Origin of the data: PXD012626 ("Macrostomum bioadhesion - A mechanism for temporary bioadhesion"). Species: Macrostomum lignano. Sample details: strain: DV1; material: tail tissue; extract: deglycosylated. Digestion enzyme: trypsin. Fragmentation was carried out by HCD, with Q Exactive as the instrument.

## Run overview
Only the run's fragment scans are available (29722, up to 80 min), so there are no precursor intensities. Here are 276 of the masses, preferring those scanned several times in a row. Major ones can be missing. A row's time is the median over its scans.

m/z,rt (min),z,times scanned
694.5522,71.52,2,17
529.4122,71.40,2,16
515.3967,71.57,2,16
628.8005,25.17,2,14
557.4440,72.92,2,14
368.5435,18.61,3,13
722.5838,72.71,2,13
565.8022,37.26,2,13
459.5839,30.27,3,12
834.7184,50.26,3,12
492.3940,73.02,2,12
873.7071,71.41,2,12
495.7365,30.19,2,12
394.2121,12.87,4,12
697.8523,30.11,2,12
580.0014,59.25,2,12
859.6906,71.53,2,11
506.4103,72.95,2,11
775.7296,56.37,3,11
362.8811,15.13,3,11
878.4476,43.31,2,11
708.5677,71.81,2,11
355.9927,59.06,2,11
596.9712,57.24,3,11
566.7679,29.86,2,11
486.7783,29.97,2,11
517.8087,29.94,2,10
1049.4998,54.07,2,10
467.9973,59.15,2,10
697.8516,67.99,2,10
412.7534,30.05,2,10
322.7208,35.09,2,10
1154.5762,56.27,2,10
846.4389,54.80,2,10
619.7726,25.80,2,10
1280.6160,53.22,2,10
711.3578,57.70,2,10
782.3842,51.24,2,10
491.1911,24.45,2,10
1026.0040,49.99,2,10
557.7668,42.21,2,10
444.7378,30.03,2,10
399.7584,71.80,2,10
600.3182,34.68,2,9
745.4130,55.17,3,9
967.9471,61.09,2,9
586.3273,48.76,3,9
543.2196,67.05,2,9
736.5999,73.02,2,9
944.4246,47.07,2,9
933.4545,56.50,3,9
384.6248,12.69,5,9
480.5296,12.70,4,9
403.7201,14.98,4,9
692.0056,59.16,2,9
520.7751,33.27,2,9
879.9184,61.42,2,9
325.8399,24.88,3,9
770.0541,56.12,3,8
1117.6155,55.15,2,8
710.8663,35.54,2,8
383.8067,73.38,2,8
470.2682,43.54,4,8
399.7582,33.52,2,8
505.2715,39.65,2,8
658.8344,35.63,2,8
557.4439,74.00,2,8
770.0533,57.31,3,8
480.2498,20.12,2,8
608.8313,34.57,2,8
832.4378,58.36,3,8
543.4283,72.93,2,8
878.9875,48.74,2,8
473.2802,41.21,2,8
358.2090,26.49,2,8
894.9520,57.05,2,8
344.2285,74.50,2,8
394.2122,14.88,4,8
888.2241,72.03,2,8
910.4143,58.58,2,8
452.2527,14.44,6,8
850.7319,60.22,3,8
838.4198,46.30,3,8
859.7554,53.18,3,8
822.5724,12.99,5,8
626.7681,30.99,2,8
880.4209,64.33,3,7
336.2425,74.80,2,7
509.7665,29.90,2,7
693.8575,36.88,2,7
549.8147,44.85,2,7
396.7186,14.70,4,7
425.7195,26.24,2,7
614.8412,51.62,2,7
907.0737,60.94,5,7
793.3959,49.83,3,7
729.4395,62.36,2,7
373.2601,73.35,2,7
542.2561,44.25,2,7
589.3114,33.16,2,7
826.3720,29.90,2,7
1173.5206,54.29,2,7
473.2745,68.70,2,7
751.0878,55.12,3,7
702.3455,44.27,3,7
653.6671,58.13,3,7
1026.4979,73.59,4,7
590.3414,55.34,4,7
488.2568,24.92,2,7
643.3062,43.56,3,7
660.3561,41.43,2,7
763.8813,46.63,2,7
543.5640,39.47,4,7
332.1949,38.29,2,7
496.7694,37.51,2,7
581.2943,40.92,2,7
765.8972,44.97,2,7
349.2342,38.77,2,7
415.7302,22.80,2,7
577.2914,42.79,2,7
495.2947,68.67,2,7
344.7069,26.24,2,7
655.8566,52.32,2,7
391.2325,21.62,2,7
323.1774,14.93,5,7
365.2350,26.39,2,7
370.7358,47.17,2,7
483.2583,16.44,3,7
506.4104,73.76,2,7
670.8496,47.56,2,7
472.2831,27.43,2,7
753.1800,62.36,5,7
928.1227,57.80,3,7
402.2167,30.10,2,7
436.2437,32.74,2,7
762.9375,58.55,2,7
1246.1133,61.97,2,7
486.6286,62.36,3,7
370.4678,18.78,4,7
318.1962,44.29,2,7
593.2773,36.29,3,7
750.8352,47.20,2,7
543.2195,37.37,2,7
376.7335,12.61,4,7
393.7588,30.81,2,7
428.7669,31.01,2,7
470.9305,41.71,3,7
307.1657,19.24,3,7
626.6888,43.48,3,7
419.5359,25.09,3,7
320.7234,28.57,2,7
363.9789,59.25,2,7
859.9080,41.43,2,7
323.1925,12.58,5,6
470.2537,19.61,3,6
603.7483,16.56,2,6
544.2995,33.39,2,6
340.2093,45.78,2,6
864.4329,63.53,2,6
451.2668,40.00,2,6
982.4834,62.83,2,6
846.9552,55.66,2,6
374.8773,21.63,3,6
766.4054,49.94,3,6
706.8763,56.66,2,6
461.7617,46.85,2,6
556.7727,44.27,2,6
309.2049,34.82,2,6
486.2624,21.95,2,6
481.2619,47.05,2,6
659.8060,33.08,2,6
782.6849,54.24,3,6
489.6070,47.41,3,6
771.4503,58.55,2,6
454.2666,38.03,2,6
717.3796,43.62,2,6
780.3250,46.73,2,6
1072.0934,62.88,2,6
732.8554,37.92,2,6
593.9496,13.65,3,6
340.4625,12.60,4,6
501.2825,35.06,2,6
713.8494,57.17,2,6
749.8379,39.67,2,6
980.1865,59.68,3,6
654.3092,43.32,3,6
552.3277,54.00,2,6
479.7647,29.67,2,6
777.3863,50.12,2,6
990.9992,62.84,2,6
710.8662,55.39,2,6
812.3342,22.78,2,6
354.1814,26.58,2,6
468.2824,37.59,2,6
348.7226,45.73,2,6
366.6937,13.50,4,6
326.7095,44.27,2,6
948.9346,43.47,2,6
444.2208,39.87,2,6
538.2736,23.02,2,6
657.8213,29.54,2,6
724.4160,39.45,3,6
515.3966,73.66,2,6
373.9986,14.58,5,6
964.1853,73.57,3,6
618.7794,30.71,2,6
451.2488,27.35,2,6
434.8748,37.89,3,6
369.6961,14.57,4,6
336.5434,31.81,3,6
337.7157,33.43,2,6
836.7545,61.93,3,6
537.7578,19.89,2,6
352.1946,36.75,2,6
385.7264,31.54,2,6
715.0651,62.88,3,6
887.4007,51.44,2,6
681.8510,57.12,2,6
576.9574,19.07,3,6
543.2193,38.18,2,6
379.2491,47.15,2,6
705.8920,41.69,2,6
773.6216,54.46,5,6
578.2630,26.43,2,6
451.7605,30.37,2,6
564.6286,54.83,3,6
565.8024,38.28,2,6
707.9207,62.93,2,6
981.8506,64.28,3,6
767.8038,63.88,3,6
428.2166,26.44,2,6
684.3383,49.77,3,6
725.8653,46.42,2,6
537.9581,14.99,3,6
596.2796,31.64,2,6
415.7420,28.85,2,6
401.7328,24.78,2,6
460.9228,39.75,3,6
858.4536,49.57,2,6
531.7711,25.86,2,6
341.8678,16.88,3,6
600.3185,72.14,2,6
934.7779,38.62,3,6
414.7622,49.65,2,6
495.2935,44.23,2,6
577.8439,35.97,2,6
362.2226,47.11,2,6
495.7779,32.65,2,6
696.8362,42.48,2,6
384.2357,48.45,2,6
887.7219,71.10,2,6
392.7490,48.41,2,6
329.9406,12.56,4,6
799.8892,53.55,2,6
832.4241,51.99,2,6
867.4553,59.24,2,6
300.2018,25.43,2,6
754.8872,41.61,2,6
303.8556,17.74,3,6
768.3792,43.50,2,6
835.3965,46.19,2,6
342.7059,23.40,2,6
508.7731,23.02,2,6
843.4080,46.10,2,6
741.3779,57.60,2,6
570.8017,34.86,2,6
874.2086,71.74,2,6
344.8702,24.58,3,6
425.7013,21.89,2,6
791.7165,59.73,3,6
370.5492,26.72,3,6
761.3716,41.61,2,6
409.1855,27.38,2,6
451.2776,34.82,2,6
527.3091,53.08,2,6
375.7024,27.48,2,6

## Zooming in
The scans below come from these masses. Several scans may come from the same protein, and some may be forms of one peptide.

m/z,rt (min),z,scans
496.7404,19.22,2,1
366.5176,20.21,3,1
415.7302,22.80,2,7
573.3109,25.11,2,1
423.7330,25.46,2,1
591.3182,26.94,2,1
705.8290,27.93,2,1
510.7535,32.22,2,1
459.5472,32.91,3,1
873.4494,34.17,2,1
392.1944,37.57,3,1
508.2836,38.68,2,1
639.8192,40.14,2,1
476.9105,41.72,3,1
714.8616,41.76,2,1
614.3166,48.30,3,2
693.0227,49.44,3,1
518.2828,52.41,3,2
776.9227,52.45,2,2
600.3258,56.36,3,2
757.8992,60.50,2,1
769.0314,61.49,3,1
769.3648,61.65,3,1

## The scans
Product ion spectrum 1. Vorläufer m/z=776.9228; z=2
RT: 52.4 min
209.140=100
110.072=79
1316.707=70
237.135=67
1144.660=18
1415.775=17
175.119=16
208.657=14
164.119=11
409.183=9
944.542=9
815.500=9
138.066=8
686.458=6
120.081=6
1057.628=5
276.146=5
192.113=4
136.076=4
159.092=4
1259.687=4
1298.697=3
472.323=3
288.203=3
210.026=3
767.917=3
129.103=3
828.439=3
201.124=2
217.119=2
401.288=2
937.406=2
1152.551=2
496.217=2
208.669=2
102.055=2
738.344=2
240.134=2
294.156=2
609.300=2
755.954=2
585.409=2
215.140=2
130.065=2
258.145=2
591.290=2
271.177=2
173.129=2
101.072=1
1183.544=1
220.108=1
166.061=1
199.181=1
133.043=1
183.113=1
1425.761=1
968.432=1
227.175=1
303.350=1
What each peak is:
| m/z | ion |
|---|---|
| 102.055 | E immonium |
| 110.072 | H immonium |
| 173.129 | internal-SL-CO |
| 175.119 | y1 |
| 183.113 | internal-SL-H2O |
| 199.181 | internal-LI-CO |
| 201.124 | internal-SL |
| 209.140 | a2 |
| 215.140 | internal-TL |
| 227.175 | internal-LI |
| 237.135 | b2 |
| 271.177 | y2-NH3 |
| 276.146 | b3-H2O |
| 288.203 | y2 |
| 294.156 | b3 |
| 401.288 | y3 |
| 409.183 | b4 |
| 472.323 | y4 |
| 496.217 | b5 |
| 585.409 | y5 |
| 591.290 | b6-H2O |
| 609.300 | b6 |
| 686.458 | y6 |
| 738.344 | b7 |
| 767.917 | prec-H2O²⁺ |
| 815.500 | y7 |
| 944.542 | y8 |
| 968.432 | b9 |
| 1057.628 | y9 |
| 1144.660 | y10 |
| 1152.551 | b11 |
| 1259.687 | y11 |
| 1298.697 | y12-H2O |
| 1316.707 | y12 |
| 1415.775 | y13 |
Top hit: HVGDSLEETLALIR (very high, 99%)

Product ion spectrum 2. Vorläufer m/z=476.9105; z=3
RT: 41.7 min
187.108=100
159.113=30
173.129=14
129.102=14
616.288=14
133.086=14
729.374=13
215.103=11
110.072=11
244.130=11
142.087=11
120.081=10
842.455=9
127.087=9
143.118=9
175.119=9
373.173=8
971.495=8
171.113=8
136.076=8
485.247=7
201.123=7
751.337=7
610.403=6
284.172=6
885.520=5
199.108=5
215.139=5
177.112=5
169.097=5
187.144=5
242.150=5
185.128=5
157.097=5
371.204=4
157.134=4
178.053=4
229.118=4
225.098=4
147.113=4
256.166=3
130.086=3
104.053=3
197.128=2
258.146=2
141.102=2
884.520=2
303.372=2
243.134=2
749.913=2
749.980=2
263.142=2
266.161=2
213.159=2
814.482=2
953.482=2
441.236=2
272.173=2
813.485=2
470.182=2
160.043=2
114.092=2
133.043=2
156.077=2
What each peak is:
| m/z | ion |
|---|---|
| 104.053 | M immonium |
| 110.072 | H immonium |
| 129.102 | y1-H2O |
| 130.086 | y1-NH3 |
| 147.113 | y1 |
| 157.097 | internal-GV |
| 187.108 | a2 |
| 201.123 | internal-VE-CO |
| 215.103 | b2 |
| 215.139 | internal-EL-CO |
| 225.098 | internal-SH |
| 229.118 | internal-VE |
| 243.134 | internal-EL |
| 244.130 | internal-VSG |
| 266.161 | y2-H2O |
| 284.172 | y2 |
| 371.204 | y3 |
| 373.173 | internal-SGVE |
| 470.182 | internal-MNSH |
| 485.247 | y4 |
| 616.288 | y5 |
| 729.374 | y6 |
| 842.455 | y7 |
| 953.482 | y8-H2O |
| 971.495 | y8 |
Top hit: DVSGVELLMNSHK (very high, 99%)

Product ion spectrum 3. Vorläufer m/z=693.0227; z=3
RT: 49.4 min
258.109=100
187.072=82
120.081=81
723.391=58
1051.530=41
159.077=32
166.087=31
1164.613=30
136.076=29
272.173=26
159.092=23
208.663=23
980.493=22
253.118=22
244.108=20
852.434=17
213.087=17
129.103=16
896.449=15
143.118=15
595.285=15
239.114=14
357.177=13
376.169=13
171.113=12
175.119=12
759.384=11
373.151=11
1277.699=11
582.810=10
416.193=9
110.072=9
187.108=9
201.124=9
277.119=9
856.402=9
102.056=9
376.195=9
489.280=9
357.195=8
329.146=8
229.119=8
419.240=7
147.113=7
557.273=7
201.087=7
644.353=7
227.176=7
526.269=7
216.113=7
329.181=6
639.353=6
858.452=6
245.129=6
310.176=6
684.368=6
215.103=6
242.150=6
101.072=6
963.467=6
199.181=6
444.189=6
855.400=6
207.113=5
What each peak is:
| m/z | ion |
|---|---|
| 101.072 | Q immonium |
| 102.056 | E immonium |
| 110.072 | H immonium |
| 143.118 | internal-AV-CO |
| 159.077 | a2 |
| 159.092 | W immonium |
| 171.113 | internal-AV |
| 175.119 | y1 |
| 187.072 | b2 |
| 199.181 | internal-LL-CO |
| 201.087 | internal-AE |
| 216.113 | internal-GW-CO |
| 227.176 | internal-LL |
| 242.150 | internal-AAV |
| 244.108 | internal-GW |
| 258.109 | b3 |
| 329.146 | internal-AQE |
| 329.181 | a4 |
| 357.177 | b4 |
| 357.195 | internal-GWL |
| 373.151 | internal-EGW |
| 376.195 | y3 |
| 444.189 | internal-AEGW |
| 489.280 | y4 |
| 526.269 | y9²⁺ |
| 582.810 | y10²⁺ |
| 639.353 | y11²⁺ |
| 723.391 | y6 |
| 852.434 | y7 |
| 963.467 | y8-NH3 |
| 980.493 | y8 |
| 1051.530 | y9 |
| 1164.613 | y10 |
| 1277.699 | y11 |
Top hit: DAAVAEGWLLAQEPHLNSR (very high, 99%)

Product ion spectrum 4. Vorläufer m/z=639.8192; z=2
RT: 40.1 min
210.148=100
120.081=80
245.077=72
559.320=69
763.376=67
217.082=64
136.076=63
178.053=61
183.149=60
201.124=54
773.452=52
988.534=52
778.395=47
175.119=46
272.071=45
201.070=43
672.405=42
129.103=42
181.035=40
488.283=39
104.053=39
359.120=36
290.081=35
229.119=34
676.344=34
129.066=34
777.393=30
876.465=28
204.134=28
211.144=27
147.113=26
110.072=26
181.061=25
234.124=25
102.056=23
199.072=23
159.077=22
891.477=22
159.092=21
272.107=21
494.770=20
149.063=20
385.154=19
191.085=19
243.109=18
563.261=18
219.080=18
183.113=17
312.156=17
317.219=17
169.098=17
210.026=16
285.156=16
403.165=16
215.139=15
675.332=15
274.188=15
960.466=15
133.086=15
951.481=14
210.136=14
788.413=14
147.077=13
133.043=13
What each peak is:
| m/z | ion |
|---|---|
| 102.056 | E immonium |
| 120.081 | F immonium |
| 129.103 | y1-H2O |
| 147.113 | y1 |
| 204.134 | y2 |
| 217.082 | a2 |
| 243.109 | internal-AGN |
| 245.077 | b2 |
| 285.156 | internal-GNL |
| 317.219 | y3 |
| 359.120 | b3 |
| 488.283 | y5 |
| 559.320 | y6 |
| 672.405 | y7 |
| 773.452 | y8 |
Top hit: DENFTIAGNLGK (very high, 99%)

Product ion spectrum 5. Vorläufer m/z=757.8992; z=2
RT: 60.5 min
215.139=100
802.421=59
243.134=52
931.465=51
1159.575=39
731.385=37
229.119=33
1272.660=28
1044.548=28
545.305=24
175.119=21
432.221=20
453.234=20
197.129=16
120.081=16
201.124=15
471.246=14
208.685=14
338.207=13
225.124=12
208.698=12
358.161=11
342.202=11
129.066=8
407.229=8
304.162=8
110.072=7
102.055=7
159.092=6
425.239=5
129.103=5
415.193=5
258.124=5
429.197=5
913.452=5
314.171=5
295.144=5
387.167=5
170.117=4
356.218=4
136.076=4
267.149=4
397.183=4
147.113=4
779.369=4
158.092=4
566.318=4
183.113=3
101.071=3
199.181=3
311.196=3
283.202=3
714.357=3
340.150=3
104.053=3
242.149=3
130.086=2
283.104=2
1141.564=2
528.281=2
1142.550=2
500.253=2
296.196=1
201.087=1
What each peak is:
| m/z | ion |
|---|---|
| 101.071 | Q immonium |
| 102.055 | a1 |
| 158.092 | y1-NH3 |
| 159.092 | W immonium |
| 175.119 | y1 |
| 201.087 | internal-EA |
| 201.124 | internal-LD-CO |
| 215.139 | a2 |
| 225.124 | b2-H2O |
| 229.119 | internal-LD |
| 242.149 | internal-IQ |
| 243.134 | b2 |
| 258.124 | internal-AW |
| 304.162 | y2 |
| 314.171 | internal-LEA |
| 338.207 | b3-H2O |
| 340.150 | internal-DLE-H2O |
| 342.202 | internal-ILD |
| 356.218 | b3 |
| 358.161 | internal-DLE |
| 387.167 | internal-EAW |
| 415.193 | y3-NH3 |
| 429.197 | internal-DLEA |
| 432.221 | y3 |
| 453.234 | b4-H2O |
| 471.246 | b4 |
| 500.253 | internal-LEAW |
| 528.281 | y4-NH3 |
| 545.305 | y4 |
| 566.318 | b5-H2O |
| 714.357 | y5-NH3 |
| 731.385 | y5 |
| 802.421 | y6 |
| 913.452 | y7-H2O |
| 931.465 | y7 |
| 1044.548 | y8 |
| 1141.564 | y9-H2O |
| 1142.550 | y9-NH3 |
| 1159.575 | y9 |
| 1272.660 | y10 |
Top hit: EILDLEAWIQER (very high, 99%)

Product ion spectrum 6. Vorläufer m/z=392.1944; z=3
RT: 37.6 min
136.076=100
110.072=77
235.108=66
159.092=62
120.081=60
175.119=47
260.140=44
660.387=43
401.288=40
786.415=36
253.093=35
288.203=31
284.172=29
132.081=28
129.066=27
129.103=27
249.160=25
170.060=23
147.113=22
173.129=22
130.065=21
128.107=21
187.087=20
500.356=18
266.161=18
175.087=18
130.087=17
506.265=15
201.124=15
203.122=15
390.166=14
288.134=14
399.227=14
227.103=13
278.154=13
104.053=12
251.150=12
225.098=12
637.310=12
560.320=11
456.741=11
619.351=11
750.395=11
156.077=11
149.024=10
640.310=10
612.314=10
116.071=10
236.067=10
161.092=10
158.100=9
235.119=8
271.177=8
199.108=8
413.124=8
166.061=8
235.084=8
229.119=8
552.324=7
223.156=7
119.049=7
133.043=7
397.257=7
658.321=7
What each peak is:
| m/z | ion |
|---|---|
| 110.072 | H immonium |
| 120.081 | F immonium |
| 133.043 | C(cam) immonium |
| 175.119 | y1 |
| 235.108 | a2 |
| 271.177 | y2-NH3 |
| 288.203 | y2 |
| 399.227 | y6²⁺ |
| 401.288 | y3 |
| 413.124 | internal-DHC(+57.02) |
| 456.741 | y7²⁺ |
| 500.356 | y4 |
| 660.387 | y5 |
Top hit: DFDHC(+57.02)VLLR (very high, 99%)

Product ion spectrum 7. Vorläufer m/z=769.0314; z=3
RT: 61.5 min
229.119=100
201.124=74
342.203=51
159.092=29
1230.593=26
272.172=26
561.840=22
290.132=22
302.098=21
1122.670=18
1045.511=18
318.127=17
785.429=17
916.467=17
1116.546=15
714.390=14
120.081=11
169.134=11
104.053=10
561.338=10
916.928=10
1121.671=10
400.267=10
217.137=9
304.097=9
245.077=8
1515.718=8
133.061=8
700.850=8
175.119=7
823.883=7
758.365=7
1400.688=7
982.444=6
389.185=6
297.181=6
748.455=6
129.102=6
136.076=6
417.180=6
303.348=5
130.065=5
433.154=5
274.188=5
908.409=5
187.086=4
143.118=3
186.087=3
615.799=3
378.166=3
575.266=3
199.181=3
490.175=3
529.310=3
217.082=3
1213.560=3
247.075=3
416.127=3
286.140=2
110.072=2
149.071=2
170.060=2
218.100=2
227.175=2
What each peak is:
| m/z | ion |
|---|---|
| 104.053 | M immonium |
| 159.092 | W immonium |
| 175.119 | y1 |
| 186.087 | internal-NA |
| 199.181 | internal-LL-CO |
| 201.124 | a2 |
| 227.175 | internal-LL |
| 229.119 | b2 |
| 247.075 | internal-MD |
| 272.172 | y2 |
| 286.140 | internal-DGI |
| 290.132 | internal-MW-CO |
| 304.097 | internal-MDG |
| 318.127 | internal-MW |
| 342.203 | b3 |
| 400.267 | y3 |
| 417.180 | internal-MDGI |
| 433.154 | internal-WMD |
| 490.175 | internal-WMDG |
| 529.310 | y4 |
| 615.799 | y11²⁺ |
| 700.850 | y13²⁺ |
| 714.390 | y6 |
| 758.365 | y14²⁺ |
| 785.429 | y7 |
| 823.883 | y15²⁺ |
| 908.409 | y16-NH3²⁺ |
| 916.467 | y8 |
| 916.928 | y16²⁺ |
| 982.444 | y17²⁺ |
| 1045.511 | y9 |
| 1116.546 | y10 |
| 1213.560 | y11-NH3 |
| 1230.593 | y11 |
| 1400.688 | y13 |
| 1515.718 | y14 |
Top hit: DLLMWMDGINAEMAGQEKPR (very high, 99%)

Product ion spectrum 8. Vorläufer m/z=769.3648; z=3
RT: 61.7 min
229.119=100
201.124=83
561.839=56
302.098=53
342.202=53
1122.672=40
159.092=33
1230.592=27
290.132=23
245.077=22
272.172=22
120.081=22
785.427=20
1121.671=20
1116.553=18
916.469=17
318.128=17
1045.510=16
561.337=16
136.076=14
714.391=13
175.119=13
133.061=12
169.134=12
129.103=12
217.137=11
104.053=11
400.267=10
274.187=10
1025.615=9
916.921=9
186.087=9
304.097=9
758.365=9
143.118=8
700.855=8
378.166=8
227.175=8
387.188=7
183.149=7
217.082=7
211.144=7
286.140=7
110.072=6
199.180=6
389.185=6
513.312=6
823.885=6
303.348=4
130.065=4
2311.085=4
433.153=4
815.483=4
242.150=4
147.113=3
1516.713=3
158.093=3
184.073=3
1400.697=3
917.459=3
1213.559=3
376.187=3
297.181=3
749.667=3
What each peak is:
| m/z | ion |
|---|---|
| 104.053 | M immonium |
| 158.093 | y1-NH3 |
| 159.092 | W immonium |
| 175.119 | y1 |
| 186.087 | internal-NA |
| 199.180 | internal-LL-CO |
| 201.124 | a2 |
| 227.175 | internal-LL |
| 229.119 | b2 |
| 272.172 | y2 |
| 286.140 | internal-DGI |
| 290.132 | internal-MW-CO |
| 304.097 | internal-MDG |
| 318.128 | internal-MW |
| 342.202 | b3 |
| 400.267 | y3 |
| 433.153 | internal-WMD |
| 700.855 | y13²⁺ |
| 714.391 | y6 |
| 758.365 | y14²⁺ |
| 785.427 | y7 |
| 823.885 | y15²⁺ |
| 916.469 | y8 |
| 916.921 | y16²⁺ |
| 1045.510 | y9 |
| 1116.553 | y10 |
| 1213.559 | y11-NH3 |
| 1230.592 | y11 |
| 1400.697 | y13 |
Top hit: DLLMWMDGINAEMAGQEKPR picked at isotope +1 (very high, 99%)

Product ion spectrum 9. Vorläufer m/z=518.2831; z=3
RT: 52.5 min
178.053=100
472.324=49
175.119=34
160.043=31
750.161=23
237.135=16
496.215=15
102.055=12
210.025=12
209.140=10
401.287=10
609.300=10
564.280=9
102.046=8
The same neutral mass as scan 1, at another charge and at about the same time. The peaks in common include scan 1's b2, b5, b6, y1, y3 and y4.
What each peak is:
| m/z | ion |
|---|---|
| 102.055 | E immonium |
| 175.119 | y1 |
| 209.140 | a2 |
| 237.135 | b2 |
| 401.287 | y3 |
| 472.324 | y4 |
| 496.215 | b5 |
| 609.300 | b6 |
Top hit: HVGDSLEETLALIR (high, 90%)

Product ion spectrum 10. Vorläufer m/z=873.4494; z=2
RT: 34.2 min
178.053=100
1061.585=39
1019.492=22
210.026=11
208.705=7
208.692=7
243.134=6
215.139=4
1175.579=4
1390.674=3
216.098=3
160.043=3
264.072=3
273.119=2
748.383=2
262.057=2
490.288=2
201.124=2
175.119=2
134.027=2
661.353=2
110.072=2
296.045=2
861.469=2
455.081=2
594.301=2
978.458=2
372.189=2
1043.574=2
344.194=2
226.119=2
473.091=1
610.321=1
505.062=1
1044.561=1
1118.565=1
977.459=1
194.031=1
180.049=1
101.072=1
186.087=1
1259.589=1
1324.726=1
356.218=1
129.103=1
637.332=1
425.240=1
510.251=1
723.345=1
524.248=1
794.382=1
What each peak is:
| m/z | ion |
|---|---|
| 101.072 | Q immonium |
| 175.119 | y1 |
| 215.139 | a2 |
| 243.134 | b2 |
| 356.218 | b3 |
| 425.240 | b4-H2O |
| 510.251 | y8²⁺ |
| 594.301 | y4 |
| 610.321 | b6-H2O |
| 723.345 | y5 |
| 794.382 | y6 |
| 1019.492 | y8 |
| 1118.565 | y9 |
| 1175.579 | y10 |
| 1390.674 | y12 |
Top hit: ELISQGVPQAEQYQR (very high, 99%)

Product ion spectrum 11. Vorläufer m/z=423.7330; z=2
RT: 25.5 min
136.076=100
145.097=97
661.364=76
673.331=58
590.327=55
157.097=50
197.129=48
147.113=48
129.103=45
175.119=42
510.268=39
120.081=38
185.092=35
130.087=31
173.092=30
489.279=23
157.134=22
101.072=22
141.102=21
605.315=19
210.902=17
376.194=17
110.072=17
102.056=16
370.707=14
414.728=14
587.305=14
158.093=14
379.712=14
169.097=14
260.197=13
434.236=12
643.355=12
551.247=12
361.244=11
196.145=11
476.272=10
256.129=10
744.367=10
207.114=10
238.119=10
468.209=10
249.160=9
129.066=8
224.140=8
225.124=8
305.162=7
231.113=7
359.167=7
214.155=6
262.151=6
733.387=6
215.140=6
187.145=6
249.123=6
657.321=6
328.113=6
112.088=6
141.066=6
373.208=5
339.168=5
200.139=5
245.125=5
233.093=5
What each peak is:
| m/z | ion |
|---|---|
| 101.072 | a1 |
| 102.056 | E immonium |
| 129.103 | y1-H2O |
| 130.087 | y1-NH3 |
| 147.113 | y1 |
| 214.155 | a2 |
| 224.140 | b2-H2O |
| 225.124 | b2-NH3 |
| 260.197 | y2 |
| 361.244 | y3 |
| 414.728 | prec-H2O²⁺ |
| 468.209 | b4-H2O |
| 476.272 | y4 |
| 587.305 | y5-H2O |
| 605.315 | y5 |
Top hit: QLEDTLK (high, 95%)

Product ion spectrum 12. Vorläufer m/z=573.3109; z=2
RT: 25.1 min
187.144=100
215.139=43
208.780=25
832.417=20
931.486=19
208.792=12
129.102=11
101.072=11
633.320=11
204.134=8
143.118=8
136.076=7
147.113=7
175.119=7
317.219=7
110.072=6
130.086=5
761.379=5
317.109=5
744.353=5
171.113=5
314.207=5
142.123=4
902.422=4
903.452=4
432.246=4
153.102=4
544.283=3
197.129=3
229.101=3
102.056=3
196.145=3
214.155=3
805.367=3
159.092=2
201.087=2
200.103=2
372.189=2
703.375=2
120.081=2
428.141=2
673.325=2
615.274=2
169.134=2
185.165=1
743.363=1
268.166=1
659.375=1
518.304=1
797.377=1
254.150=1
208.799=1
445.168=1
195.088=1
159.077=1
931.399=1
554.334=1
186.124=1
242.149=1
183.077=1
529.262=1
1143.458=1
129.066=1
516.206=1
What each peak is:
| m/z | ion |
|---|---|
| 101.072 | Q immonium |
| 129.102 | y1-H2O |
| 130.086 | y1-NH3 |
| 143.118 | internal-VA-CO |
| 147.113 | y1 |
| 171.113 | internal-VA |
| 186.124 | y2-H2O |
| 187.144 | a2 |
| 197.129 | b2-H2O |
| 200.103 | internal-AQ |
| 204.134 | y2 |
| 215.139 | b2 |
| 314.207 | b3 |
| 317.109 | internal-SND |
| 317.219 | y3 |
| 372.189 | y7-H2O²⁺ |
| 432.246 | y4 |
| 445.168 | internal-QSND |
| 529.262 | y5-NH3 |
| 633.320 | y6 |
| 743.363 | y7-H2O |
| 744.353 | y7-NH3 |
| 761.379 | y7 |
| 832.417 | y8 |
| 931.486 | y9 |
Top hit: TIVAQSNDLGK (very high, 99%)

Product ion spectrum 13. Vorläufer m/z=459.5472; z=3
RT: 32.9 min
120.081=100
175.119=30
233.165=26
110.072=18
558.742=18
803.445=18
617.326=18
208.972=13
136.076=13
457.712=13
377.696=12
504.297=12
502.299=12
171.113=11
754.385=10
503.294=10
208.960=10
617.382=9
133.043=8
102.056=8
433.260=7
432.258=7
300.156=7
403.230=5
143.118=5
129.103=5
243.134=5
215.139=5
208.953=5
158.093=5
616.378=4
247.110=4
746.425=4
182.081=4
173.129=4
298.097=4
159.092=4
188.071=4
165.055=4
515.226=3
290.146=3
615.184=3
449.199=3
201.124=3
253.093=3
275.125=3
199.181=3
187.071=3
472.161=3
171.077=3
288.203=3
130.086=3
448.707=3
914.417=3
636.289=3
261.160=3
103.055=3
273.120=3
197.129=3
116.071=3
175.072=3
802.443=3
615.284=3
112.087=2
What each peak is:
| m/z | ion |
|---|---|
| 110.072 | H immonium |
| 112.087 | R-NH3 immonium |
| 120.081 | F immonium |
| 133.043 | C(cam) immonium |
| 158.093 | y1-NH3 |
| 173.129 | internal-LS-CO |
| 175.119 | y1 |
| 201.124 | internal-LS |
| 233.165 | a2 |
| 253.093 | internal-HD |
| 261.160 | b2 |
| 273.120 | y2-NH3 |
| 290.146 | y2 |
| 298.097 | internal-C(+57.02)H |
| 377.696 | y6²⁺ |
| 403.230 | y3 |
| 448.707 | y7-H2O²⁺ |
| 449.199 | y7-NH3²⁺ |
| 457.712 | y7²⁺ |
| 502.299 | y4 |
| 515.226 | y8²⁺ |
| 558.742 | y9²⁺ |
| 615.284 | y10²⁺ |
| 617.326 | y5 |
| 754.385 | y6 |
| 914.417 | y7 |
Top hit: FLSDC(+57.02)HDVLDR (very high, 99%)

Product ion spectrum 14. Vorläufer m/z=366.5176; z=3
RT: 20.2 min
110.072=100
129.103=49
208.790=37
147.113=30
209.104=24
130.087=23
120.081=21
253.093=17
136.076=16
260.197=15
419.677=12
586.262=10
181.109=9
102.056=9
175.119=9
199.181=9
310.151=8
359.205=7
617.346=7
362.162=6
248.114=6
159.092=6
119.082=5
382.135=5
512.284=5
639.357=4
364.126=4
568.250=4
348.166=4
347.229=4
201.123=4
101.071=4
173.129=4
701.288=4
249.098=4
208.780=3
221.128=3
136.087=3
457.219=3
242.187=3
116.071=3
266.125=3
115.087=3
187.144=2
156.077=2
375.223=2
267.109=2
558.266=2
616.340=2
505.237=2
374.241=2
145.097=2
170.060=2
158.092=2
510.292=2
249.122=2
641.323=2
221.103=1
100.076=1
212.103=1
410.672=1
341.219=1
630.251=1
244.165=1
What each peak is:
| m/z | ion |
|---|---|
| 102.056 | E immonium |
| 110.072 | H immonium |
| 120.081 | F immonium |
| 129.103 | y1-H2O |
| 130.087 | y1-NH3 |
| 147.113 | y1 |
| 181.109 | a2 |
| 209.104 | b2 |
| 221.128 | internal-TF-CO |
| 242.187 | y2-H2O |
| 249.098 | internal-EH-H2O |
| 249.122 | internal-TF |
| 253.093 | internal-HD |
| 260.197 | y2 |
| 267.109 | internal-EH |
| 310.151 | b3 |
| 362.162 | b6²⁺ |
| 364.126 | internal-EHD-H2O |
| 375.223 | y3 |
| 382.135 | internal-EHD |
| 410.672 | b7-H2O²⁺ |
| 419.677 | b7²⁺ |
| 457.219 | b4 |
| 512.284 | y4 |
| 558.266 | a5 |
| 568.250 | b5-H2O |
| 586.262 | b5 |
| 641.323 | y5 |
Top hit: HATFEHDLK (very high, 99%)

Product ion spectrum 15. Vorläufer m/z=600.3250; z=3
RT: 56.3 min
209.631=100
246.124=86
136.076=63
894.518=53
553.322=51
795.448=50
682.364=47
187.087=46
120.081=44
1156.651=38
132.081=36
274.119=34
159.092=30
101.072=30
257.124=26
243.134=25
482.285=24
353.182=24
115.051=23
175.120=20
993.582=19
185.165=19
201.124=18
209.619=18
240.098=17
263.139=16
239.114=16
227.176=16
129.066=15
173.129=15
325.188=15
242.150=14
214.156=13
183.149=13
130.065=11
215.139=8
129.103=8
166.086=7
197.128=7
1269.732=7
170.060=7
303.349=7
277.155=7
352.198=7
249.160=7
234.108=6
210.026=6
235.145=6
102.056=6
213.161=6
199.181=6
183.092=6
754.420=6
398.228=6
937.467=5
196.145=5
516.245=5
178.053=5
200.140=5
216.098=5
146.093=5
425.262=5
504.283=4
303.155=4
What each peak is:
| m/z | ion |
|---|---|
| 101.072 | Q immonium |
| 102.056 | E immonium |
| 129.066 | internal-AG |
| 136.076 | Y immonium |
| 159.092 | W immonium |
| 175.120 | y1 |
| 185.165 | internal-VL-CO |
| 213.161 | internal-VL |
| 214.156 | internal-QI-CO |
| 215.139 | internal-LE-CO |
| 235.145 | internal-YV-CO |
| 242.150 | internal-QI |
| 243.134 | internal-LE |
| 246.124 | a2 |
| 249.160 | internal-IY-CO |
| 257.124 | internal-QQ |
| 263.139 | internal-YV |
| 274.119 | b2 |
| 277.155 | internal-IY |
| 398.228 | y7²⁺ |
| 425.262 | y3 |
| 482.285 | y4 |
| 504.283 | internal-QIYV |
| 553.322 | y5 |
| 682.364 | y6 |
| 754.420 | y13-H2O²⁺ |
| 795.448 | y7 |
| 894.518 | y8 |
| 993.582 | y9 |
| 1156.651 | y10 |
| 1269.732 | y11 |
Top hit: SWQQIYVVLEAGHLR (very high, 98%)

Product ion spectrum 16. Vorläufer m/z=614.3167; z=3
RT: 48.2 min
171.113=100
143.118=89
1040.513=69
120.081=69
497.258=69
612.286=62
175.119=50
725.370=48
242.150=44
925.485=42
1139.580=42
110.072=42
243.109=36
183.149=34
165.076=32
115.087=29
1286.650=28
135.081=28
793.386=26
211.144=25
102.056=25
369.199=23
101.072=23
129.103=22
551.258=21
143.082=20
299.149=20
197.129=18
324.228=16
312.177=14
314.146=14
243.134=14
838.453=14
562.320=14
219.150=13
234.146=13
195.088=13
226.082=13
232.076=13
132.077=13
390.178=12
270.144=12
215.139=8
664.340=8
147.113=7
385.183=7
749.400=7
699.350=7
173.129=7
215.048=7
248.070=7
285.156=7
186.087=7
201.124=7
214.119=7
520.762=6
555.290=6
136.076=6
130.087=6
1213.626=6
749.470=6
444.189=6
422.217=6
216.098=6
What each peak is:
| m/z | ion |
|---|---|
| 101.072 | Q immonium |
| 110.072 | H immonium |
| 115.087 | internal-AA-CO |
| 120.081 | F immonium |
| 143.082 | internal-AA |
| 143.118 | a2 |
| 171.113 | b2 |
| 173.129 | internal-SL-CO |
| 175.119 | y1 |
| 186.087 | internal-AN |
| 195.088 | internal-GH |
| 201.124 | internal-SL |
| 214.119 | internal-AAA |
| 242.150 | b3 |
| 243.109 | internal-NQ |
| 312.177 | y2 |
| 314.146 | internal-ANQ |
| 369.199 | y3 |
| 385.183 | internal-AANQ |
| 390.178 | internal-NQF |
| 497.258 | y4 |
| 520.762 | y9²⁺ |
| 555.290 | b6 |
| 612.286 | y5 |
| 699.350 | y12-NH3²⁺ |
| 725.370 | y6 |
| 838.453 | y7 |
| 925.485 | y8 |
| 1040.513 | y9 |
| 1139.580 | y10 |
| 1286.650 | y11 |
Top hit: VAAANQFVDSLIDQGHR (very high, 99%)

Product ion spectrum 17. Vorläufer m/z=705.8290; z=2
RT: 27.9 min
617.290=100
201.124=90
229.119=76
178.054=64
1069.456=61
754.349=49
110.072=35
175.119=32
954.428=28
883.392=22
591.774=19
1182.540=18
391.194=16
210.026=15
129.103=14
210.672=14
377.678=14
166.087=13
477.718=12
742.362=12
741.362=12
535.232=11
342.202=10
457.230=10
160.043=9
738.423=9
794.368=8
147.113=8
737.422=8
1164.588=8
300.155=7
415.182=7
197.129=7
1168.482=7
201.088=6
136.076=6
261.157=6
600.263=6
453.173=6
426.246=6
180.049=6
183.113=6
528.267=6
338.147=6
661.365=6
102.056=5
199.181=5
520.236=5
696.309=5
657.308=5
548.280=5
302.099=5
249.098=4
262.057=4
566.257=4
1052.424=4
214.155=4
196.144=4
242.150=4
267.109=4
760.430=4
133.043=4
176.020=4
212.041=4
What each peak is:
| m/z | ion |
|---|---|
| 102.056 | E immonium |
| 110.072 | H immonium |
| 175.119 | y1 |
| 201.088 | internal-AE |
| 201.124 | a2 |
| 229.119 | b2 |
| 249.098 | internal-EH-H2O |
| 267.109 | internal-EH |
| 300.155 | internal-IDA |
| 338.147 | internal-AEH |
| 342.202 | b3 |
| 377.678 | y6²⁺ |
| 391.194 | y3 |
| 453.173 | internal-DAEH |
| 457.230 | b4 |
| 477.718 | y8²⁺ |
| 520.236 | y4 |
| 528.267 | b5 |
| 535.232 | y9²⁺ |
| 591.774 | y10²⁺ |
| 600.263 | y5-NH3 |
| 617.290 | y5 |
| 657.308 | b6 |
| 754.349 | y6 |
| 794.368 | b7 |
| 883.392 | y7 |
| 954.428 | y8 |
| 1052.424 | y9-NH3 |
| 1069.456 | y9 |
| 1182.540 | y10 |
Top hit: DLIDAEHPESER (very high, 99%)

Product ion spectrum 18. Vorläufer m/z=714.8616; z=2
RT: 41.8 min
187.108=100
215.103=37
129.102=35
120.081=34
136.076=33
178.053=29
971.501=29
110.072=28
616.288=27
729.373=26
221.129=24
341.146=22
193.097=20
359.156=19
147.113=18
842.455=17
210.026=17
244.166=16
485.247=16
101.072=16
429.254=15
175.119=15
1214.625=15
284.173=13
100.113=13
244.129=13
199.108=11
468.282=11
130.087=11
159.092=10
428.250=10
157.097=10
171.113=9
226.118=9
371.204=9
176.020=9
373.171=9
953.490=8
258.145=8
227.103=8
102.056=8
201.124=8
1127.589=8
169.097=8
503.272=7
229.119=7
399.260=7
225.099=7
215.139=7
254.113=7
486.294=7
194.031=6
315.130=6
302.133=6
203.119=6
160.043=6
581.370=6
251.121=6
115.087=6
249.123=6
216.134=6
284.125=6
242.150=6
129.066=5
Same neutral mass as scan 2, in a different charge state and at about the same time. The peaks in common include scan 2's y1, y2, y3, y4, y5, y6, y7 and y8.
What each peak is:
| m/z | ion |
|---|---|
| 102.056 | E immonium |
| 110.072 | H immonium |
| 129.102 | y1-H2O |
| 130.087 | y1-NH3 |
| 147.113 | y1 |
| 157.097 | internal-GV |
| 187.108 | a2 |
| 201.124 | internal-VE-CO |
| 215.103 | b2 |
| 225.099 | internal-SH |
| 226.118 | internal-VSG-H2O |
| 229.119 | internal-VE |
| 244.129 | internal-VSG |
| 284.125 | b3-H2O |
| 284.173 | y2 |
| 302.133 | b3 |
| 341.146 | b4-H2O |
| 359.156 | b4 |
| 371.204 | y3 |
| 373.171 | internal-SGVE |
| 485.247 | y4 |
| 616.288 | y5 |
| 729.373 | y6 |
| 842.455 | y7 |
| 953.490 | y8-H2O |
| 971.501 | y8 |
| 1127.589 | y10 |
| 1214.625 | y11 |
Top hit: DVSGVELLMNSHK (very high, 99%)

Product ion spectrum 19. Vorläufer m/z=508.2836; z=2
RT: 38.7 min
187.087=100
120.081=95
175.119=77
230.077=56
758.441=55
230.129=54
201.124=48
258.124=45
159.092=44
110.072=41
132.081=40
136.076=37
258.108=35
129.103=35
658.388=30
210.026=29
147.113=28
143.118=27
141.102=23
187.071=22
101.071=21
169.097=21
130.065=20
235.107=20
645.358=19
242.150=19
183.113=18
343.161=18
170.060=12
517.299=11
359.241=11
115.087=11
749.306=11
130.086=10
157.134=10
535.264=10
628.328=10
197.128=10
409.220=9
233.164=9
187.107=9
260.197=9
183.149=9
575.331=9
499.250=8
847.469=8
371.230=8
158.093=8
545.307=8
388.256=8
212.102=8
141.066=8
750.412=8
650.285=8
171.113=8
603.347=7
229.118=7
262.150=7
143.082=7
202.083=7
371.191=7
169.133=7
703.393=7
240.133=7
What each peak is:
| m/z | ion |
|---|---|
| 101.071 | Q immonium |
| 129.103 | y1-H2O |
| 130.086 | y1-NH3 |
| 147.113 | y1 |
| 159.092 | W immonium |
| 230.129 | a2 |
| 258.124 | b2 |
| 260.197 | y2 |
| 371.191 | internal-LQE |
| 371.230 | y3-NH3 |
| 388.256 | y3 |
| 499.250 | internal-LQEQ |
| 517.299 | y4 |
| 628.328 | y5-NH3 |
| 645.358 | y5 |
| 758.441 | y6 |
Top hit: AWLQEQLK (very high, 98%)

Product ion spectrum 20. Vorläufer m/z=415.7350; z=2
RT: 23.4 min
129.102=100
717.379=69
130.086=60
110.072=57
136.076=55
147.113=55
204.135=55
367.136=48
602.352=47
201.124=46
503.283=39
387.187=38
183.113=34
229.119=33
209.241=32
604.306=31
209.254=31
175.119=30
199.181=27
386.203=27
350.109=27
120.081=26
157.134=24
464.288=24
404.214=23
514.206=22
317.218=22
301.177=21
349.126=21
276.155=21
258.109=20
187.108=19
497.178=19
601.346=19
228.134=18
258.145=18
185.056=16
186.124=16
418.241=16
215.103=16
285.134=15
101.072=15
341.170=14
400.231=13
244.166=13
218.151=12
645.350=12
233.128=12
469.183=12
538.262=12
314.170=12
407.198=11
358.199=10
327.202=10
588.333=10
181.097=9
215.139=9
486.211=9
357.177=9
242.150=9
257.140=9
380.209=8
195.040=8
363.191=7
What each peak is:
| m/z | ion |
|---|---|
| 101.072 | Q immonium |
| 129.102 | y1-H2O |
| 130.086 | y1-NH3 |
| 147.113 | y1 |
| 201.124 | a2 |
| 229.119 | b2 |
| 258.145 | y2-H2O |
| 276.155 | y2 |
| 314.170 | internal-DVV |
| 327.202 | internal-VVQ |
| 357.177 | internal-VQE |
| 386.203 | y3-H2O |
| 387.187 | y3-NH3 |
| 404.214 | y3 |
| 503.283 | y4 |
| 602.352 | y5 |
| 717.379 | y6 |
Top hit: LDVVQEK (very high, 99%)
Looks chimeric with: DNHFLGK [z=2] - y2 204.135, y3 317.218, b3 367.136, y4 464.288, b4 514.206, y5 601.346

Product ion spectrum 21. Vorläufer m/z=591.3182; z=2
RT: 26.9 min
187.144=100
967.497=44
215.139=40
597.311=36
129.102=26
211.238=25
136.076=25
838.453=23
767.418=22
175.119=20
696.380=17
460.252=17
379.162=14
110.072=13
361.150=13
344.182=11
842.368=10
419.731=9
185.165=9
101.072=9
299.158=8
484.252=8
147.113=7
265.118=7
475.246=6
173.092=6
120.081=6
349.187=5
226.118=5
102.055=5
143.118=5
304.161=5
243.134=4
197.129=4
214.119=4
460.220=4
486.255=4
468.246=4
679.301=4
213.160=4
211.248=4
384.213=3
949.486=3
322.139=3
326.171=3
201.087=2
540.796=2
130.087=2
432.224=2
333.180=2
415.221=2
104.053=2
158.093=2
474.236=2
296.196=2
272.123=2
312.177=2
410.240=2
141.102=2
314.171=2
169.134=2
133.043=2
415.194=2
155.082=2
What each peak is:
| m/z | ion |
|---|---|
| 102.055 | E immonium |
| 110.072 | H immonium |
| 158.093 | y1-NH3 |
| 173.092 | internal-EA-CO |
| 175.119 | y1 |
| 187.144 | a2 |
| 197.129 | b2-H2O |
| 201.087 | internal-EA |
| 215.139 | b2 |
| 243.134 | internal-LE |
| 272.123 | internal-EAA |
| 299.158 | y5²⁺ |
| 304.161 | y2 |
| 314.171 | internal-LEA |
| 326.171 | b3-H2O |
| 344.182 | b3 |
| 384.213 | y7²⁺ |
| 415.221 | b4 |
| 419.731 | y8²⁺ |
| 460.252 | y4 |
| 468.246 | b5-H2O |
| 475.246 | y9-H2O²⁺ |
| 484.252 | y9²⁺ |
| 486.255 | b5 |
| 540.796 | y10²⁺ |
| 597.311 | y5 |
| 696.380 | y6 |
| 767.418 | y7 |
| 838.453 | y8 |
| 949.486 | y9-H2O |
| 967.497 | y9 |
Top hit: TLEAAVHGVER (very high, 99%)

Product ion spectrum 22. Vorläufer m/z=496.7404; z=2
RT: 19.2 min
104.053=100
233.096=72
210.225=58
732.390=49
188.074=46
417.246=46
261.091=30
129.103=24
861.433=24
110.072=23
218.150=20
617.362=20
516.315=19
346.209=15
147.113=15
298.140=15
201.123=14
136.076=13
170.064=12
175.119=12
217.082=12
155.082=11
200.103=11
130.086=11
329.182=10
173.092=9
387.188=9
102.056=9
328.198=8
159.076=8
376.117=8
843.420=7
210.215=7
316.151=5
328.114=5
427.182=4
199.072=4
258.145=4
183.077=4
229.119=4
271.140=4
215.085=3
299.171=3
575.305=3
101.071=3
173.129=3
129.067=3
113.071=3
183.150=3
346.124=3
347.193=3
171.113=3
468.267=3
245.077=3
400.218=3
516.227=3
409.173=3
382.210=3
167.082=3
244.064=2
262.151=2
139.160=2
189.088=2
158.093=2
What each peak is:
| m/z | ion |
|---|---|
| 101.071 | Q immonium |
| 102.056 | E immonium |
| 104.053 | M immonium |
| 129.103 | y1-H2O |
| 130.086 | y1-NH3 |
| 147.113 | y1 |
| 171.113 | internal-VA |
| 189.088 | internal-DT-CO |
| 199.072 | internal-DT-H2O |
| 200.103 | internal-AQ |
| 201.123 | y2-NH3 |
| 217.082 | internal-DT |
| 218.150 | y2 |
| 233.096 | a2 |
| 245.077 | internal-ED |
| 261.091 | b2 |
| 271.140 | internal-AQA |
| 298.140 | internal-DTV-H2O |
| 299.171 | internal-VAQ |
| 316.151 | internal-DTV |
| 328.114 | internal-EDT-H2O |
| 328.198 | y3-H2O |
| 329.182 | y3-NH3 |
| 346.124 | internal-EDT |
| 346.209 | y3 |
| 376.117 | b3 |
| 387.188 | internal-DTVA |
| 400.218 | y4-NH3 |
| 417.246 | y4 |
| 516.315 | y5 |
| 617.362 | y6 |
| 732.390 | y7 |
| 843.420 | y8-H2O |
| 861.433 | y8 |
Top hit: MEDTVAQAK (very high, 99%)

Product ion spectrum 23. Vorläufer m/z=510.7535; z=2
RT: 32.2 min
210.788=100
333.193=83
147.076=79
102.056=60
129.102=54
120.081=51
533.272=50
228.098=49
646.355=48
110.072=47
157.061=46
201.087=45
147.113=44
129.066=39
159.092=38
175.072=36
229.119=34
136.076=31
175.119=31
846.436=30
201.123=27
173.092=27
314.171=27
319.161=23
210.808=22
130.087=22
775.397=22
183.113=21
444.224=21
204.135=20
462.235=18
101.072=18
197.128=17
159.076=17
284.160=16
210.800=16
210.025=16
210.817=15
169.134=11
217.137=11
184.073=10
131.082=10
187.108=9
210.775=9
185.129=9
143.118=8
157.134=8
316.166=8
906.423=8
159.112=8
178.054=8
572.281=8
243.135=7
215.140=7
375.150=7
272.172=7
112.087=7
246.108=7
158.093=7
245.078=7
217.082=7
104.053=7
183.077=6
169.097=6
What each peak is:
| m/z | ion |
|---|---|
| 102.056 | E immonium |
| 129.102 | y1-H2O |
| 130.087 | y1-NH3 |
| 147.076 | a2 |
| 147.113 | y1 |
| 157.061 | b2-H2O |
| 159.092 | W immonium |
| 175.072 | b2 |
| 228.098 | b3-H2O |
| 246.108 | b3 |
| 314.171 | internal-AEI |
| 316.166 | y2-NH3 |
| 333.193 | y2 |
| 375.150 | b4 |
| 444.224 | y3-H2O |
| 462.235 | y3 |
| 533.272 | y4 |
| 646.355 | y5 |
| 775.397 | y6 |
| 846.436 | y7 |
Top hit: SSAEIAEWK (very high, 99%)

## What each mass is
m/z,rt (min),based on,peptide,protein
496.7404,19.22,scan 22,MEDTVAQAK,Spectrin beta chain (A0A267FG89)
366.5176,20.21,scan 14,HATFEHDLK,Spectrin beta chain (A0A267FG89)
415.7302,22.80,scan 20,LDVVQEK,Spectrin beta chain (A0A267FG89)
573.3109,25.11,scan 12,TIVAQSNDLGK,Spectrin beta chain (A0A267FG89)
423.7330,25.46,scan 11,QLEDTLK,Spectrin beta chain (A0A267FG89)
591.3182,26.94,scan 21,TLEAAVHGVER,Spectrin beta chain (A0A267FG89)
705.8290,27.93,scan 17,DLIDAEHPESER,Spectrin beta chain (A0A267FG89)
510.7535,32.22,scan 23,SSAEIAEWK,Spectrin beta chain (A0A267FG89)
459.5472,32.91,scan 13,FLSDC(+57.02)HDVLDR,Spectrin beta chain (A0A267FG89)
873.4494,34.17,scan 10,ELISQGVPQAEQYQR,Spectrin beta chain (A0A267FG89)
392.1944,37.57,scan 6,DFDHC(+57.02)VLLR,Spectrin beta chain (A0A267FG89)
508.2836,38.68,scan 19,AWLQEQLK,Spectrin beta chain (A0A267FG89)
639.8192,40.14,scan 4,DENFTIAGNLGK,Spectrin beta chain (A0A267FG89)
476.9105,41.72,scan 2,DVSGVELLMNSHK,Spectrin beta chain (A0A267FG89)
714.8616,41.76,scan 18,DVSGVELLMNSHK,Spectrin beta chain (A0A267FG89)
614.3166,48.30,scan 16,VAAANQFVDSLIDQGHR,Spectrin beta chain (A0A267FG89)
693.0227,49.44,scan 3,DAAVAEGWLLAQEPHLNSR,Spectrin beta chain (A0A267FG89)
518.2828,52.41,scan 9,HVGDSLEETLALIR,Spectrin beta chain (A0A267FG89)
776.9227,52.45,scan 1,HVGDSLEETLALIR,Spectrin beta chain (A0A267FG89)
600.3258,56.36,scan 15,SWQQIYVVLEAGHLR,Spectrin beta chain (A0A267FG89)
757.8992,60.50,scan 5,EILDLEAWIQER,Spectrin beta chain (A0A267FG89)
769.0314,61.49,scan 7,DLLMWMDGINAEMAGQEKPR,Spectrin beta chain (A0A267FG89)
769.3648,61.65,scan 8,DLLMWMDGINAEMAGQEKPR picked at isotope +1,Spectrin beta chain (A0A267FG89)

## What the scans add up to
- Scans 1, 2, 3, 4, 5, 6, 7, 8, 9, 10, 11, 12, 13, 14, 15, 16, 17, 18, 19, 20, 21, 22 and 23: 20 peptides of Spectrin beta chain (BOX15_Mlig013263g1, A0A267FG89). These scans cover residues 1548-1571, 1582-1588, 1664-1675, 1699-1706, 1713-1744, 1762-1787, 1817-1827, 1853-1872, 1929-1961, 1971-1982, 1992-1998, 2032-2064 and 2196-2210 of its 2334 residues.